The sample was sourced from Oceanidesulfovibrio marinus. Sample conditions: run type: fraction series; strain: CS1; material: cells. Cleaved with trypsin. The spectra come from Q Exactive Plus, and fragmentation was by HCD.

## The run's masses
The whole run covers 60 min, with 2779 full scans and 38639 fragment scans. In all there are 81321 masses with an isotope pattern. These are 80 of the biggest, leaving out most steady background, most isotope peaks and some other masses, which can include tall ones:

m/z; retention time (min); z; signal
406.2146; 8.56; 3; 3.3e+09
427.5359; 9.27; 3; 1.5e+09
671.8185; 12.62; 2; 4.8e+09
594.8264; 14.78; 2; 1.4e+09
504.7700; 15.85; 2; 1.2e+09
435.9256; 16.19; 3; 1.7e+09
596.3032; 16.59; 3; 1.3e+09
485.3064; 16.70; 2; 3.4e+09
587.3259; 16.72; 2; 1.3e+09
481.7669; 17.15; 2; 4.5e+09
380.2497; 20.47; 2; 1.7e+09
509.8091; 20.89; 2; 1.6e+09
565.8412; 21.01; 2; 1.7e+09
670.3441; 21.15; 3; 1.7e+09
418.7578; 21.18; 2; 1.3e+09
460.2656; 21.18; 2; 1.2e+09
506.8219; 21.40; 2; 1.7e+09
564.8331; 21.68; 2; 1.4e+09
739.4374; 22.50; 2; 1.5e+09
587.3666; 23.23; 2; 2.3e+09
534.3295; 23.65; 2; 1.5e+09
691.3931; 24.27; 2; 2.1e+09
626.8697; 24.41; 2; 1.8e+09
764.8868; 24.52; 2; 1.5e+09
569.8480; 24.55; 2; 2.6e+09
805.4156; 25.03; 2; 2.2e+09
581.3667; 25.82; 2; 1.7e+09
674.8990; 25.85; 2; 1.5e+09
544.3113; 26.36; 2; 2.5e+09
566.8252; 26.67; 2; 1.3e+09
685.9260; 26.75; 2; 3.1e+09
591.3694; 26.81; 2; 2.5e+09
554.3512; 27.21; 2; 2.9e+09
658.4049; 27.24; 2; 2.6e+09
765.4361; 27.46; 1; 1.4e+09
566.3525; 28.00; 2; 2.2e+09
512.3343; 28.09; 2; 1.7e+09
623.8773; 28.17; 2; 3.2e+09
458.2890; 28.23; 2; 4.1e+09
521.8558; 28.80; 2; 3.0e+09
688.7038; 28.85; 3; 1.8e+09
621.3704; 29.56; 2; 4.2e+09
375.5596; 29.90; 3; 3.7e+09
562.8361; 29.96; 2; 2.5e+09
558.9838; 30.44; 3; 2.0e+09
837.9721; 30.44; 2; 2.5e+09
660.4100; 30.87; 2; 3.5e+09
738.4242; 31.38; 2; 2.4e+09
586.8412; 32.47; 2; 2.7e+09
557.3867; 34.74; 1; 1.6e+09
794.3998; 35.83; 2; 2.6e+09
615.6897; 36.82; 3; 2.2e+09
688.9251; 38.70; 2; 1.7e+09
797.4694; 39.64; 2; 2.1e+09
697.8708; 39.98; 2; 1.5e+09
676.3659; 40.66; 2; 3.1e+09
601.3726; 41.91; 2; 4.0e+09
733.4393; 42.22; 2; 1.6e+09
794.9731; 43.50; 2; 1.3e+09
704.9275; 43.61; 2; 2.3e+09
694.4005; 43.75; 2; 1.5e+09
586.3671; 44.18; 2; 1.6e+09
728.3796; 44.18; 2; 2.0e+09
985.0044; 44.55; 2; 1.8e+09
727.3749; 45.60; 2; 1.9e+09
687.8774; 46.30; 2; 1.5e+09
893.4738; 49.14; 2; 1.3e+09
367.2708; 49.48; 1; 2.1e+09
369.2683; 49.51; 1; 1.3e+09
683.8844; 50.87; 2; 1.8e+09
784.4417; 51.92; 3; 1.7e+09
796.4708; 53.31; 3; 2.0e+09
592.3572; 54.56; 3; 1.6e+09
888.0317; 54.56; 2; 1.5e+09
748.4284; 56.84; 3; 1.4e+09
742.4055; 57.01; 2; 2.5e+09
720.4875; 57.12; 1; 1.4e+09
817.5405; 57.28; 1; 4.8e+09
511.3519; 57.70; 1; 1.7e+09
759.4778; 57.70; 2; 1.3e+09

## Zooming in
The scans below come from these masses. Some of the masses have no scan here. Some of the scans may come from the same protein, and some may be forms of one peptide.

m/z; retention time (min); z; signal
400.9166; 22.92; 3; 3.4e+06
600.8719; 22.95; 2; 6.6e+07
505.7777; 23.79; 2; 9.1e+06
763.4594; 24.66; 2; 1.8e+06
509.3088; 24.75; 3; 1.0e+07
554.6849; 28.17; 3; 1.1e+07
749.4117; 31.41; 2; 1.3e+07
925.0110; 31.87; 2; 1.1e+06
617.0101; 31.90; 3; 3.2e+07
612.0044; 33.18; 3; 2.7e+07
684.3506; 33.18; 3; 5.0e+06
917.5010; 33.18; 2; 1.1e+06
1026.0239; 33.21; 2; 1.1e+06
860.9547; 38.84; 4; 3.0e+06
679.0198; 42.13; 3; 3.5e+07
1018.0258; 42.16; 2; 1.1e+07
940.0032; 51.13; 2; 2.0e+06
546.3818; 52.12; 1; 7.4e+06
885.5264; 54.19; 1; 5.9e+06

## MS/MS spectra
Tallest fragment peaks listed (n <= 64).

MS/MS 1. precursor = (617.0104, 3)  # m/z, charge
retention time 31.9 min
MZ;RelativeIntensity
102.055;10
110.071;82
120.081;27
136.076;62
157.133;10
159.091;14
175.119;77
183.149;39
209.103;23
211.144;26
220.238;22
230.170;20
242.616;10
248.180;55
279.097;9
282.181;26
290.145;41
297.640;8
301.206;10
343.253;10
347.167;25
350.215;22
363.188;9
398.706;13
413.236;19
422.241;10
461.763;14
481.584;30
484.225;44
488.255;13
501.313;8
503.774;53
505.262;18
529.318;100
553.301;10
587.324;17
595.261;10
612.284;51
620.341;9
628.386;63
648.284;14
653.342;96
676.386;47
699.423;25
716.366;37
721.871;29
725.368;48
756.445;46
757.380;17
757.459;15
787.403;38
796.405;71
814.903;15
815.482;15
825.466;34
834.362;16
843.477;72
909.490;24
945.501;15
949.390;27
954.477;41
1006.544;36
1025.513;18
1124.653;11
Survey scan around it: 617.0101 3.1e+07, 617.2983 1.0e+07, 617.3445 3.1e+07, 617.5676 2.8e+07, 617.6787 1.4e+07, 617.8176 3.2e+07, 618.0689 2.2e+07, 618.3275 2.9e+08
Hits:
1) [TMT6plex]-IGEVAGSPLAIQHGDR (0.99)
Peak assignments:
m/z 529.318: b_3
m/z 110.071: Imm-H
m/z 175.119: y_1
m/z 843.477: b_7
m/z 796.405: y_7
m/z 628.386: b_4
m/z 503.774: y_9++
m/z 612.284: y_5
m/z 725.368: y_6
m/z 756.445: b_6
m/z 484.225: y_4
m/z 290.145: y_2
m/z 183.149: internal PL-CO
m/z 716.366: y_14-H2O++
m/z 1006.544: y_9
m/z 825.466: b_7-H2O
m/z 211.144: internal PL
m/z 282.181: internal PLA
m/z 699.423: b_5
m/z 347.167: y_3
m/z 909.490: y_8
m/z 230.170: intact tag
m/z 815.482: a_7
m/z 398.706: y_7++
m/z 1124.653: b_10
m/z 102.055: Imm-E
m/z 343.253: b_1
m/z 595.261: y_5-NH3
m/z 242.616: y_4++
m/z 363.188: y_6++
m/z 297.640: y_5-H2O++

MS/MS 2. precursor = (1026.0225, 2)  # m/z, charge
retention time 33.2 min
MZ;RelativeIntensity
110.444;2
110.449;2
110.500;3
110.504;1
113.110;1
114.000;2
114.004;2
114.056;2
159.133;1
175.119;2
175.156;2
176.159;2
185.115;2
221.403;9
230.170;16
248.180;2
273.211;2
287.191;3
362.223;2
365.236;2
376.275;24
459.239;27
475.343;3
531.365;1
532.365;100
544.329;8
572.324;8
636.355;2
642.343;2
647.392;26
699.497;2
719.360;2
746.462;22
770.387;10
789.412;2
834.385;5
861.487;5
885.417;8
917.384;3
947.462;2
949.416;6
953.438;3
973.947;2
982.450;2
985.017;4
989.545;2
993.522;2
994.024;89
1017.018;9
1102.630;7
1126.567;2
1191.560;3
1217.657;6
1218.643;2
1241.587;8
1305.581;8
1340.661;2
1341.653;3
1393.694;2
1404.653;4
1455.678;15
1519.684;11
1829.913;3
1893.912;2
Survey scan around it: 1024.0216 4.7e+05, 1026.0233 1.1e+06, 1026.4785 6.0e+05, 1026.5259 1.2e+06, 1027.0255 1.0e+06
Hits:
1) [TMT6plex]-GGDIM[Oxidation]DDLQDVN[Deamidated]GVK[TMT6plex] (0.99)
Peak assignments:
m/z 532.365: y_3
m/z 994.024: prec-CH4SO++
m/z 459.239: b_3
m/z 647.392: y_4
m/z 376.275: y_1
m/z 746.462: y_5
m/z 230.170: intact tag
m/z 1455.678: b_12-CH4SO
m/z 1519.684: b_12
m/z 770.387: b_6-CH4SO
m/z 1017.018: prec-H2O++
m/z 1241.587: b_10-CH4SO
m/z 1305.581: b_10
m/z 544.329: a_4
m/z 572.324: b_4
m/z 885.417: b_7-CH4SO
m/z 1102.630: y_8
m/z 1217.657: y_9
m/z 949.416: b_7
m/z 834.385: b_6
m/z 861.487: y_6
m/z 1404.653: b_11
m/z 1341.653: b_11-CH4SO isotope
m/z 475.343: y_2
m/z 287.191: b_1
m/z 1340.661: b_11-CH4SO
m/z 719.360: b_5
m/z 989.545: y_7

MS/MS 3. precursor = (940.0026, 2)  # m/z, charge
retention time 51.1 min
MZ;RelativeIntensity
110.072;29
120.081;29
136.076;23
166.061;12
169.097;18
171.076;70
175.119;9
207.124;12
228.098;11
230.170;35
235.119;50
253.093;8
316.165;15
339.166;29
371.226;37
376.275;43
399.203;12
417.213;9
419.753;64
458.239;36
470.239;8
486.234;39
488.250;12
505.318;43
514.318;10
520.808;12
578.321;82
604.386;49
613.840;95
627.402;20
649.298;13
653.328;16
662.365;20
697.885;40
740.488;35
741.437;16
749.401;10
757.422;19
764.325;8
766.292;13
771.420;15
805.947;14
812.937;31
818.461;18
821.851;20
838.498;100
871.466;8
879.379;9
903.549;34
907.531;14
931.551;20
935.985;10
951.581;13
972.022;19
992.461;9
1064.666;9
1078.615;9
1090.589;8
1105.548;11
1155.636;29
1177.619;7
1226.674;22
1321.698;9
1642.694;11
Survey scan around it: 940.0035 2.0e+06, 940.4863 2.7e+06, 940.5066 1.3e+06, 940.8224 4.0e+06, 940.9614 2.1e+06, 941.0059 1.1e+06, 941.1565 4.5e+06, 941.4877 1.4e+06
Hits:
1) [TMT6plex]-GQVLLYHDAPAFTAF (0.99)
Peak assignments:
m/z 613.840: b_9++
m/z 578.321: b_8++
m/z 697.885: b_11++
m/z 740.488: b_5
m/z 230.170: intact tag
m/z 903.549: b_6
m/z 812.937: b_13-H2O++
m/z 120.081: Imm-F
m/z 110.072: Imm-H
m/z 1155.636: b_8
m/z 136.076: Imm-Y
m/z 1226.674: b_9
m/z 627.402: b_4
m/z 662.365: b_10++
m/z 653.328: y_6
m/z 771.420: b_12++
m/z 316.165: internal PAF
m/z 488.250: internal PAFTA
m/z 520.808: b_7++
m/z 514.318: b_3
m/z 417.213: internal PAFT

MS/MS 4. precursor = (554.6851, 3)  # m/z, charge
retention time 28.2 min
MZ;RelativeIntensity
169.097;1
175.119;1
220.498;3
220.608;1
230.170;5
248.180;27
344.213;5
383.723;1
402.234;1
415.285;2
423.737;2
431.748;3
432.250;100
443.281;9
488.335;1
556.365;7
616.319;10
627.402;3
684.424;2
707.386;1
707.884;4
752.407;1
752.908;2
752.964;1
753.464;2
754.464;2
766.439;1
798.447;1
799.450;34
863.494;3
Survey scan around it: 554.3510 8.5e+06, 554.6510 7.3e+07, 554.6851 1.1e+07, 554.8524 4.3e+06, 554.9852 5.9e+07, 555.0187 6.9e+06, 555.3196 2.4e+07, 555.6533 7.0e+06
Hits:
1) [TMT6plex]-TLQDELK[TMT6plex]K[TMT6plex] (0.60)
Peak assignments:
m/z 230.170: intact tag
m/z 488.335: y_4++

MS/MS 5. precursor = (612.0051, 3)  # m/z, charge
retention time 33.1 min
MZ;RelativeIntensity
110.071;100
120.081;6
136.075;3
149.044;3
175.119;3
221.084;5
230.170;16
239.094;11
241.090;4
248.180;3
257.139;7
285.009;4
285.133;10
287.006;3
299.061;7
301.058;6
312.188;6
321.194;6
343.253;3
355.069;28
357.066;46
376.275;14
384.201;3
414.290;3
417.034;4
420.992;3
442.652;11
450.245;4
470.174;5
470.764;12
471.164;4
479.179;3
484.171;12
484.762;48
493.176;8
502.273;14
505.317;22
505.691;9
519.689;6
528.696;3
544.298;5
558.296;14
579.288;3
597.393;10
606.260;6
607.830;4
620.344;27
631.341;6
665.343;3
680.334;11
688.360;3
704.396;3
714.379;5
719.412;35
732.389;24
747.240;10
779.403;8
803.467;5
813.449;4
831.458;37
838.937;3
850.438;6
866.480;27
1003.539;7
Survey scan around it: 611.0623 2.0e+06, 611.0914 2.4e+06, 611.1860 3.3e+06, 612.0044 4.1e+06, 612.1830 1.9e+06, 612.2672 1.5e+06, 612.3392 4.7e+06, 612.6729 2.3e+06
Hits:
1) [TMT6plex]-LAGC[Carbamidomethyl]TVHFVDEK[TMT6plex] (0.99)
Peak assignments:
m/z 110.071: Imm-H
m/z 484.762: b_7++
m/z 831.458: b_6
m/z 719.412: y_4
m/z 866.480: y_5
m/z 620.344: y_3
m/z 732.389: b_5
m/z 505.317: y_2
m/z 230.170: intact tag
m/z 502.273: y_6++
m/z 558.296: b_8++
m/z 376.275: y_1
m/z 285.133: internal HF
m/z 257.139: internal HF-CO
m/z 1003.539: y_6
m/z 120.081: Imm-F
m/z 631.341: b_4
m/z 803.467: a_6
m/z 714.379: b_5-H2O
m/z 813.449: b_6-H2O
m/z 607.830: b_9++
m/z 665.343: b_10++
m/z 343.253: b_1
m/z 384.201: internal VHF
m/z 704.396: a_5
m/z 414.290: b_2

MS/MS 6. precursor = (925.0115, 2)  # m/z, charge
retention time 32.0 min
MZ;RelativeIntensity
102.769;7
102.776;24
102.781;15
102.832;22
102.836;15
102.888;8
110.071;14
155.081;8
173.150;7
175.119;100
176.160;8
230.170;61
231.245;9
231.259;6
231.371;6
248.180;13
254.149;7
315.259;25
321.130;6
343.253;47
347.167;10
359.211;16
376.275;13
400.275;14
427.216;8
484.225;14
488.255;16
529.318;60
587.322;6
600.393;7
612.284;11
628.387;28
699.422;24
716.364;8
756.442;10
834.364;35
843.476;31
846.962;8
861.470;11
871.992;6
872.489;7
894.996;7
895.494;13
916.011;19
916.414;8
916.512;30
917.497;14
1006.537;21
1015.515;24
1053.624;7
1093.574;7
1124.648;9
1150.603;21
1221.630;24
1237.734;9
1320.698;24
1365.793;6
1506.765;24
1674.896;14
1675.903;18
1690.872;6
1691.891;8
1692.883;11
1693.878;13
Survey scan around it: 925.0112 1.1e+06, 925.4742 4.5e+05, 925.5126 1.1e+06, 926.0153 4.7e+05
Same neutral mass as scan 1, at another charge and at about the same time. Shared peaks include scan 1's b_6, b_7, b_10, y_1, y_3, y_4, y_5 and y_9.
Hits:
1) [TMT6plex]-IGEVAGSPLAIQHGDR (0.99)
Peak assignments:
m/z 175.119: y_1
m/z 230.170: intact tag
m/z 529.318: b_3
m/z 343.253: b_1
m/z 843.476: b_7
m/z 916.512: prec-H2O++ isotope
m/z 628.387: b_4
m/z 315.259: a_1
m/z 1221.630: y_12
m/z 699.422: b_5
m/z 1320.698: y_13
m/z 1506.765: y_15
m/z 1150.603: y_11
m/z 1006.537: y_9
m/z 916.011: prec-H2O++
m/z 1675.903: b_15 isotope
m/z 1674.896: b_15
m/z 400.275: b_2
m/z 484.225: y_4
m/z 110.071: Imm-H
m/z 612.284: y_5
m/z 347.167: y_3
m/z 756.442: b_6
m/z 1124.648: b_10
m/z 1237.734: b_11
m/z 716.364: y_14-H2O++
m/z 1093.574: y_10
m/z 600.393: a_4
m/z 1365.793: b_12

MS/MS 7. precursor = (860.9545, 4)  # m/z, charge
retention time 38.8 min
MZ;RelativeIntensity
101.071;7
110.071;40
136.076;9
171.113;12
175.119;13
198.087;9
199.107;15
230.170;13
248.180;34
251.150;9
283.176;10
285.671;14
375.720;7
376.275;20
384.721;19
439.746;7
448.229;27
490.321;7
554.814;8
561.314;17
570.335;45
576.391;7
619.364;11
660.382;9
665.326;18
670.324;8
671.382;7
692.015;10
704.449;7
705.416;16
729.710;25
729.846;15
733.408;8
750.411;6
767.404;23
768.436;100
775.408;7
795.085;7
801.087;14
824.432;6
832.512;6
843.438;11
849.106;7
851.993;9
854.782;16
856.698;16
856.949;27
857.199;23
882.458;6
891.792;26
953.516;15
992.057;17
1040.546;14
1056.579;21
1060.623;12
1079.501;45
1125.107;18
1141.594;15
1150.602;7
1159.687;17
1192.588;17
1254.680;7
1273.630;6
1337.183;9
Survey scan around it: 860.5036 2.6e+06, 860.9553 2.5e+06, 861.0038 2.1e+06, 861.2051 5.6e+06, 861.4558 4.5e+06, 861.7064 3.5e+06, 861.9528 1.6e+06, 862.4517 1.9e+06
Hits:
1) [TMT6plex]-FIENC[Carbamidomethyl]ADIHEGETVIITSGQPTPGQLRAR selected as M+2 (0.85)
Peak assignments:
m/z 1079.501: b_7
m/z 110.071: Imm-H
m/z 665.326: b_9++
m/z 1192.588: b_8
m/z 705.416: a_4
m/z 729.846: b_10++
m/z 175.119: y_1
m/z 230.170: intact tag
m/z 619.364: b_3
m/z 733.408: b_4
m/z 490.321: b_2
m/z 101.071: Imm-Q

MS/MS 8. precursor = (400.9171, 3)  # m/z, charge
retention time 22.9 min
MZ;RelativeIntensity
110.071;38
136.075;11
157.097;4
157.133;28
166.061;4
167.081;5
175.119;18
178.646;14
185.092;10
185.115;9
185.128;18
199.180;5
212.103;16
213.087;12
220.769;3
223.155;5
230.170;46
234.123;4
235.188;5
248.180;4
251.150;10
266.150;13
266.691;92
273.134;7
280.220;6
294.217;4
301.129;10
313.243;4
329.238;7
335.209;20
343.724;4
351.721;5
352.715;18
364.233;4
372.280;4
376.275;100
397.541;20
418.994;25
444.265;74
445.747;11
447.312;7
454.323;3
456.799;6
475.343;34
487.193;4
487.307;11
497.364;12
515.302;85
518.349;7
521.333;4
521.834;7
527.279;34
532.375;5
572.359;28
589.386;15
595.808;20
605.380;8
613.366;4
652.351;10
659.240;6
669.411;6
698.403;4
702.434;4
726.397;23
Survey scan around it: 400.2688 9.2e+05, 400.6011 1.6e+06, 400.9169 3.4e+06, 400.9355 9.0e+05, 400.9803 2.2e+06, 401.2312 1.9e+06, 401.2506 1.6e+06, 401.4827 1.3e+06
Hits:
1) [TMT6plex]-VDAPNVK[TMT6plex] (0.99)
Peak assignments:
m/z 376.275: y_1
m/z 515.302: b_3
m/z 444.265: b_2
m/z 230.170: intact tag
m/z 475.343: y_2
m/z 572.359: y_3-NH3
m/z 726.397: b_5
m/z 335.209: y_4-NH3++
m/z 589.386: y_3
m/z 487.307: a_3
m/z 329.238: b_1
m/z 669.411: y_4-NH3
m/z 343.724: y_4++
m/z 698.403: a_5

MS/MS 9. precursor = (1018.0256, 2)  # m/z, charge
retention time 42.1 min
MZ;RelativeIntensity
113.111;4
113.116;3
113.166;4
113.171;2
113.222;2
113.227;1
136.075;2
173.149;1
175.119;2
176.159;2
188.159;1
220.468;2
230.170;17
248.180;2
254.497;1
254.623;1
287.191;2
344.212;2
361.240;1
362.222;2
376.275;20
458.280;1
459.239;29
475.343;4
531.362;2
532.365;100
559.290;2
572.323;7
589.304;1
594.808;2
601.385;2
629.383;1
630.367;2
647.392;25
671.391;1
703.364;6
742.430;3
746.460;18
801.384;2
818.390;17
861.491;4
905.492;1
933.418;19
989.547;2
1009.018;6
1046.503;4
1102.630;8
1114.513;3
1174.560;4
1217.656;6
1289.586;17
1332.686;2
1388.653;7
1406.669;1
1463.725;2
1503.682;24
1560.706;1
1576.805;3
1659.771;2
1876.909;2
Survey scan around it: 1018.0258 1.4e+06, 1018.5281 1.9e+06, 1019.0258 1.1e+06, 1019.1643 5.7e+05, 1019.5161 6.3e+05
Against scan 2, the neutral mass is about 15.99 Da lighter. Recurring here: that scan's y_2, y_3, y_4, y_5, y_6, y_7, y_8 and y_9. Moved by the same mass: scan 2's b_5 to 703.364, b_6 to 818.390, b_7 to 933.418, b_10 to 1289.586, b_11 to 1388.653.
Hits:
1) [TMT6plex]-GGDIMDDLQDVN[Deamidated]GVK[TMT6plex] (0.99)
Peak assignments:
m/z 532.365: y_3
m/z 459.239: b_3
m/z 647.392: y_4
m/z 1503.682: b_12
m/z 376.275: y_1
m/z 933.418: b_7
m/z 746.460: y_5
m/z 230.170: intact tag
m/z 1289.586: b_10
m/z 818.390: b_6
m/z 1102.630: y_8
m/z 1388.653: b_11
m/z 572.323: b_4
m/z 1009.018: prec-H2O++
m/z 1217.656: y_9
m/z 703.364: b_5
m/z 475.343: y_2
m/z 1174.560: b_9
m/z 861.491: y_6
m/z 1046.503: b_8
m/z 1576.805: y_12
m/z 989.547: y_7
m/z 287.191: b_1
m/z 1332.686: y_10
m/z 1463.725: y_11
m/z 344.212: b_2
m/z 1659.771: b_14
m/z 630.367: y_4-NH3
m/z 629.383: y_4-H2O
m/z 1560.706: b_13

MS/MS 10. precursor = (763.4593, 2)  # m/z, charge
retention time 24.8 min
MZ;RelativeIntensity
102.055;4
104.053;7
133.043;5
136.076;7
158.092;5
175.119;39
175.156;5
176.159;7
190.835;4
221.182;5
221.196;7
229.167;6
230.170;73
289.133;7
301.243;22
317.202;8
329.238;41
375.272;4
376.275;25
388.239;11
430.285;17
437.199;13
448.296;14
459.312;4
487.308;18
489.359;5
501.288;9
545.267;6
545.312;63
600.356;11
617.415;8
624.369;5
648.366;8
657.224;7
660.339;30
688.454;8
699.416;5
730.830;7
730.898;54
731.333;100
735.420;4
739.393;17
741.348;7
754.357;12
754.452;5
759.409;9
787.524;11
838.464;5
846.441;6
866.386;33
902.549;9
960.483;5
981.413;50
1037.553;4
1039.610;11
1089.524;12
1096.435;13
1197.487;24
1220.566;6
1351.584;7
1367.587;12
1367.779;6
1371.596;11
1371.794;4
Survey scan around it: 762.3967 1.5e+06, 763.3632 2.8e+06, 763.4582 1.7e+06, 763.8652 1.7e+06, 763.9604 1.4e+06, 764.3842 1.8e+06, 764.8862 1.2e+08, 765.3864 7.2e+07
Hits:
1) [TMT6plex]-SAVHDVAGALK[TMT6plex] (0.99)
Peak assignments:
m/z 230.170: intact tag
m/z 376.275: y_1
m/z 487.308: b_3
m/z 739.393: b_5
m/z 388.239: b_2
m/z 787.524: y_6
m/z 1039.610: y_8
m/z 902.549: y_7
m/z 317.202: b_1
m/z 688.454: y_5
m/z 617.415: y_4
m/z 754.452: prec-H2O++
m/z 838.464: b_6
m/z 624.369: b_4
m/z 489.359: y_2
m/z 1037.553: b_9
m/z 459.312: a_3

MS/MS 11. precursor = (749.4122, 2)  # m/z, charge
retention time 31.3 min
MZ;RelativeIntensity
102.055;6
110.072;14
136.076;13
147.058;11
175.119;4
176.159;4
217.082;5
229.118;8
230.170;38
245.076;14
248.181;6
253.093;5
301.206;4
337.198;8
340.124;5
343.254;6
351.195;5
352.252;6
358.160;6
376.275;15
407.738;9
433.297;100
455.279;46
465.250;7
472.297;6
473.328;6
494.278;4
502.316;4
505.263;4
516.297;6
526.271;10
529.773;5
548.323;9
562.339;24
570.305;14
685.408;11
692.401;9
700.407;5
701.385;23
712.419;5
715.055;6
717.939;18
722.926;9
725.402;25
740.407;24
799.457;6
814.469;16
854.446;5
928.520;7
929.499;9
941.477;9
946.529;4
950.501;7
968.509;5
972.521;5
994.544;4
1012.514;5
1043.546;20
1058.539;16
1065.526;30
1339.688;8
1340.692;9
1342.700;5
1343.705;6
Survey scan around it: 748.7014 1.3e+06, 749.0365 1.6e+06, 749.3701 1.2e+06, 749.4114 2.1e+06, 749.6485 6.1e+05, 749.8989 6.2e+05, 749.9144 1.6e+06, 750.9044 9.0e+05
Hits: not identified

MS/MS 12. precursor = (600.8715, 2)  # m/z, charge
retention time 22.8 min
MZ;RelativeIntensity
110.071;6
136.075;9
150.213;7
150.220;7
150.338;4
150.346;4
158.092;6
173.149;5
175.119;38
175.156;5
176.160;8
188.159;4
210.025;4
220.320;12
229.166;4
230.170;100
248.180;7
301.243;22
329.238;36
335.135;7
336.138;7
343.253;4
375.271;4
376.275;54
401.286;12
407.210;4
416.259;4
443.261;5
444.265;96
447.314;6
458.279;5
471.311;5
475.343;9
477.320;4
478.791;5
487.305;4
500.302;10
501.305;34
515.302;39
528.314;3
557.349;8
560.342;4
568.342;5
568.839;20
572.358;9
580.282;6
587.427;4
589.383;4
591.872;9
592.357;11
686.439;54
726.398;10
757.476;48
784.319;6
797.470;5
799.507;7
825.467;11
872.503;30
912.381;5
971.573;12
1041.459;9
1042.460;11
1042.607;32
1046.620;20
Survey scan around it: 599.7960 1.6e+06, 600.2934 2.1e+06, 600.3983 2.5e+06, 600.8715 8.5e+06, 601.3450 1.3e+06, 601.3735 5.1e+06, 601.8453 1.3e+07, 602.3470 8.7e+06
Same neutral mass as scan 8, in a different charge state and at about the same time. Shared peaks include that scan's b_1, b_2, b_3, b_5, y_1, y_2 and y_3.
Hits:
1) [TMT6plex]-VDAPNVK[TMT6plex] (0.99)
Peak assignments:
m/z 230.170: intact tag
m/z 444.265: b_2
m/z 686.439: y_4
m/z 376.275: y_1
m/z 757.476: y_5
m/z 515.302: b_3
m/z 329.238: b_1
m/z 872.503: y_6
m/z 301.243: a_1
m/z 825.467: b_6
m/z 592.357: prec-NH3++
m/z 726.398: b_5
m/z 572.358: y_3-NH3
m/z 475.343: y_2
m/z 797.470: a_6
m/z 487.305: a_3
m/z 589.383: y_3

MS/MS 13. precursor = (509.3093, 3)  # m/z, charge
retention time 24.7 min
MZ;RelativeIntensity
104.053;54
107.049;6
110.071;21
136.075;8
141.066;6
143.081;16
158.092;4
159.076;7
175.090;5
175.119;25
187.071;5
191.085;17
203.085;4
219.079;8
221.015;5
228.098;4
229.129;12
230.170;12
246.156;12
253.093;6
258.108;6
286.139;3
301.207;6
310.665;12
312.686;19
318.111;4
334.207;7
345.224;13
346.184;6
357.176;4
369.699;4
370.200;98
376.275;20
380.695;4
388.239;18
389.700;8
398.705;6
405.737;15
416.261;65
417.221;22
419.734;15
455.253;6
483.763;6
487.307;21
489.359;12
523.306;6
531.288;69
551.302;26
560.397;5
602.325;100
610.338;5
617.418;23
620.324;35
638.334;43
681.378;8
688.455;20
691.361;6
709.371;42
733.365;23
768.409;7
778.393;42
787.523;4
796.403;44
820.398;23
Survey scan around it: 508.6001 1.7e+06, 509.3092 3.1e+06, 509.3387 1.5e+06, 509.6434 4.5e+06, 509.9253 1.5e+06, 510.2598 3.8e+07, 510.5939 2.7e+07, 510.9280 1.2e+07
The same neutral mass as scan 10, at another charge and at about the same time. Shared peaks include that scan's b_2, b_3, y_1, y_2, y_4, y_5 and y_6.
Hits:
1) [TMT6plex]-SAVHDVAGALK[TMT6plex] (0.99)
Peak assignments:
m/z 370.200: b_5++
m/z 617.418: y_4
m/z 110.071: Imm-H
m/z 487.307: b_3
m/z 688.455: y_5
m/z 376.275: y_1
m/z 312.686: b_4++
m/z 388.239: b_2
m/z 419.734: b_6++
m/z 489.359: y_2
m/z 230.170: intact tag
m/z 455.253: b_7++
m/z 483.763: b_8++
m/z 560.397: y_3
m/z 787.523: y_6
m/z 286.139: internal DVA
Probably mixed in: [TMT6plex]-ASYSASMADAVAR (3+), giving y_1 175.119, y_2 246.156, y_3 345.224, y_4 416.261, y_5 531.288, b_3 551.302, y_6 602.325, b_4 638.334, b_5 709.371, y_7 733.365, b_6 796.403, y_8 820.398

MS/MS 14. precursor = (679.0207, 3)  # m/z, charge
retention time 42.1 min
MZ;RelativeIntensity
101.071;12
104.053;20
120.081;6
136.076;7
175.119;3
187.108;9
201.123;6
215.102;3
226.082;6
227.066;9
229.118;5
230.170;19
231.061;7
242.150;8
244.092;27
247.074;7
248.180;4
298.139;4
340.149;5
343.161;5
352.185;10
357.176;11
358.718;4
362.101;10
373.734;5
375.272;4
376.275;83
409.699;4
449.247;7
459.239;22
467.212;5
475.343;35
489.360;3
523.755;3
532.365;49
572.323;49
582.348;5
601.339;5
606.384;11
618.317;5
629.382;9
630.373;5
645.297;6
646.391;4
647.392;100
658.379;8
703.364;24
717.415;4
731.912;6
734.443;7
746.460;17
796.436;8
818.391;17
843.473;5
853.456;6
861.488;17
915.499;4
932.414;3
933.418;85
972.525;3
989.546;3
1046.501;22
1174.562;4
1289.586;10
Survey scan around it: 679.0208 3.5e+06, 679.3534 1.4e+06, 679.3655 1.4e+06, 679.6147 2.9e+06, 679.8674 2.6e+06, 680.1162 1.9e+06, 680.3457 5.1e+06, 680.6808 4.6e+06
Same neutral mass as scan 9, in a different charge state and at about the same time. Recurring here: that scan's b_10, y_1, y_2, y_3, y_4, y_5, y_6 and y_7.
Hits:
1) [TMT6plex]-GGDIMDDLQDVN[Deamidated]GVK[TMT6plex] (0.99)
Peak assignments:
m/z 647.392: y_4
m/z 933.418: b_7
m/z 376.275: y_1
m/z 572.323: b_4
m/z 532.365: y_3
m/z 475.343: y_2
m/z 244.092: internal QD
m/z 703.364: b_5
m/z 1046.501: b_8
m/z 459.239: b_3
m/z 104.053: Imm-M
m/z 230.170: intact tag
m/z 746.460: y_5
m/z 818.391: b_6
m/z 861.488: y_6
m/z 101.071: Imm-Q
m/z 357.176: internal DLQ
m/z 362.101: internal MDD
m/z 1289.586: b_10
m/z 187.108: internal DV-CO
m/z 629.382: y_4-H2O
m/z 242.150: internal LQ
m/z 247.074: internal MD
m/z 231.061: internal DD
m/z 201.123: internal DI-CO
m/z 229.118: internal DI
m/z 843.473: y_6-H2O
m/z 373.734: y_5++
m/z 343.161: internal QDV
m/z 1174.562: b_9
m/z 215.102: internal DV
m/z 989.546: y_7
m/z 972.525: y_7-NH3

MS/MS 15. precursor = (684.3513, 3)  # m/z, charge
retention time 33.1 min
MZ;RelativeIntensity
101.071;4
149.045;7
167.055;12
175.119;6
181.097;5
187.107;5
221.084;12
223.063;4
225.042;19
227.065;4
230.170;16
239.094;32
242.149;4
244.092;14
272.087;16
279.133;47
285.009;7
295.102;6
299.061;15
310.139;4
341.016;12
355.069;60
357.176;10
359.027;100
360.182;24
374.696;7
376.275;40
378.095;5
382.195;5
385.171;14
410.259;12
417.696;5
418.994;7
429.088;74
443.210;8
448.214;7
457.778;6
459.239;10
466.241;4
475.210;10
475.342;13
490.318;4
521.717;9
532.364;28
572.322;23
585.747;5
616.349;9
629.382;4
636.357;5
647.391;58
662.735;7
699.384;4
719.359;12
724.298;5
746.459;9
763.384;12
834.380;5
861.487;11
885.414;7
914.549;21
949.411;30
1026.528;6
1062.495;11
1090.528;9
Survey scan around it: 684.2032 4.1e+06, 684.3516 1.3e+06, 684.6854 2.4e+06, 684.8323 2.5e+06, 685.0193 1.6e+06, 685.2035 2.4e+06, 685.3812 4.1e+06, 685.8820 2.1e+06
Same neutral mass as scan 2, at another charge and at about the same time. Recurring here: that scan's b_6, b_7, y_1, y_2, y_3, y_4, y_5 and y_6.
Hits:
1) [TMT6plex]-GGDIM[Oxidation]DDLQDVN[Deamidated]GVK[TMT6plex] (0.99)
Peak assignments:
m/z 647.391: y_4
m/z 376.275: y_1
m/z 949.411: b_7
m/z 532.364: y_3
m/z 572.322: b_4
m/z 230.170: intact tag
m/z 475.342: y_2
m/z 719.359: b_5
m/z 1062.495: b_8
m/z 861.487: y_6
m/z 357.176: internal DLQ
m/z 459.239: b_3
m/z 746.459: y_5
m/z 885.414: b_7-CH4SO
m/z 834.380: b_6
m/z 378.095: internal M[Oxidation]DD
m/z 101.071: Imm-Q
m/z 629.382: y_4-H2O

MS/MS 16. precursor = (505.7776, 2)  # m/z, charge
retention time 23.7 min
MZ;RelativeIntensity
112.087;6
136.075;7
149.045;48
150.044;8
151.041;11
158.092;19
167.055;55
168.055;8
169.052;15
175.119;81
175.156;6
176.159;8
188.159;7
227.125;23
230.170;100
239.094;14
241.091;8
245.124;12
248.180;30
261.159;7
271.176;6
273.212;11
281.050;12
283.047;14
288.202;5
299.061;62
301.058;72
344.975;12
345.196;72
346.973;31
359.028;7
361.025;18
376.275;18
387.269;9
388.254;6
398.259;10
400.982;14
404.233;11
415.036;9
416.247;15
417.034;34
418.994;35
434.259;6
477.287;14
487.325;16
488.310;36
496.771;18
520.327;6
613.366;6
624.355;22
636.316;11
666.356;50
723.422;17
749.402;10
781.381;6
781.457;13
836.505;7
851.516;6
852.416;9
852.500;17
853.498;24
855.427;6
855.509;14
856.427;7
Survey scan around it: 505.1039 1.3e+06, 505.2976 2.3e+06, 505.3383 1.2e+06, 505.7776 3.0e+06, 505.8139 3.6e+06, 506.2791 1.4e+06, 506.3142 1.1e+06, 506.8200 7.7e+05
Hits:
1) [TMT6plex]-N[Deamidated]GFSLSR (0.95)
Peak assignments:
m/z 230.170: intact tag
m/z 175.119: y_1
m/z 345.196: b_1
m/z 666.356: y_6
m/z 158.092: y_1-NH3
m/z 496.771: prec-H2O++
m/z 245.124: y_2-NH3
m/z 636.316: b_4
m/z 749.402: b_5
m/z 112.087: Imm-R-NH3

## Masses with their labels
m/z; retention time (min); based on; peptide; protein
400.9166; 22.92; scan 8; [TMT6plex]-VDAPNVK[TMT6plex]; alaS
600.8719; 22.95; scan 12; [TMT6plex]-VDAPNVK[TMT6plex]; alaS
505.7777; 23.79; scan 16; [TMT6plex]-N[Deamidated]GFSLSR; SpoIID/LytB domain-containing protein (A0ABX6NCS7)
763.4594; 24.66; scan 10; [TMT6plex]-SAVHDVAGALK[TMT6plex]; alaS
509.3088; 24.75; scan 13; [TMT6plex]-SAVHDVAGALK[TMT6plex]; alaS
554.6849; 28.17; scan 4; [TMT6plex]-TLQDELK[TMT6plex]K[TMT6plex] (uncertain); alaS, if the peptide is right
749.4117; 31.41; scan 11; no label; -
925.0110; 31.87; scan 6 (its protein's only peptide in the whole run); [TMT6plex]-IGEVAGSPLAIQHGDR; pyk (rests on one peptide)
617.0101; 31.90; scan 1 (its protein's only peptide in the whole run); [TMT6plex]-IGEVAGSPLAIQHGDR; pyk (rests on one peptide)
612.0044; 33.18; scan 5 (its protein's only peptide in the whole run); [TMT6plex]-LAGC[Carbamidomethyl]TVHFVDEK[TMT6plex]; purN (rests on one peptide)
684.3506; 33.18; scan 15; [TMT6plex]-GGDIM[Oxidation]DDLQDVN[Deamidated]GVK[TMT6plex]; alaS
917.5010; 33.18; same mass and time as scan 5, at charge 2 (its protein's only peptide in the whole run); [TMT6plex]-LAGC[Carbamidomethyl]TVHFVDEK[TMT6plex]; purN (rests on one peptide)
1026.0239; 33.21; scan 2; [TMT6plex]-GGDIM[Oxidation]DDLQDVN[Deamidated]GVK[TMT6plex]; alaS
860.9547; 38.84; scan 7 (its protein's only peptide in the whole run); [TMT6plex]-FIENC[Carbamidomethyl]ADIHEGETVIITSGQPTPGQLRAR selected as M+2; pyk (rests on one peptide)
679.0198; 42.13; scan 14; [TMT6plex]-GGDIMDDLQDVN[Deamidated]GVK[TMT6plex]; alaS
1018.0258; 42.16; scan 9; [TMT6plex]-GGDIMDDLQDVN[Deamidated]GVK[TMT6plex]; alaS
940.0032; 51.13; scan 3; [TMT6plex]-GQVLLYHDAPAFTAF; SpoIID/LytB domain-containing protein (A0ABX6NCS7)
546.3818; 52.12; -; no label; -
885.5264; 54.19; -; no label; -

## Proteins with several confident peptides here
- Scans 1, 6 and 7: 2 peptides of Pyruvate kinase (pyk, A0A6P1ZLP8). These scans cover residues 73-88 and 438-466 of its 485 residues.
- Scans 2, 8, 9, 10, 12, 13, 14 and 15: 3 peptides of Alanine--tRNA ligase (alaS, A0ABX6NMT4). These scans cover residues 721-731, 770-784 and 790-796 of its 885 residues. Scan 4 may belong here too.
- Scans 3 and 16: 2 peptides of SpoIID/LytB domain-containing protein (E8L03_00835, A0ABX6NCS7). These scans cover residues 353-367 and 421-427 of its 531 residues.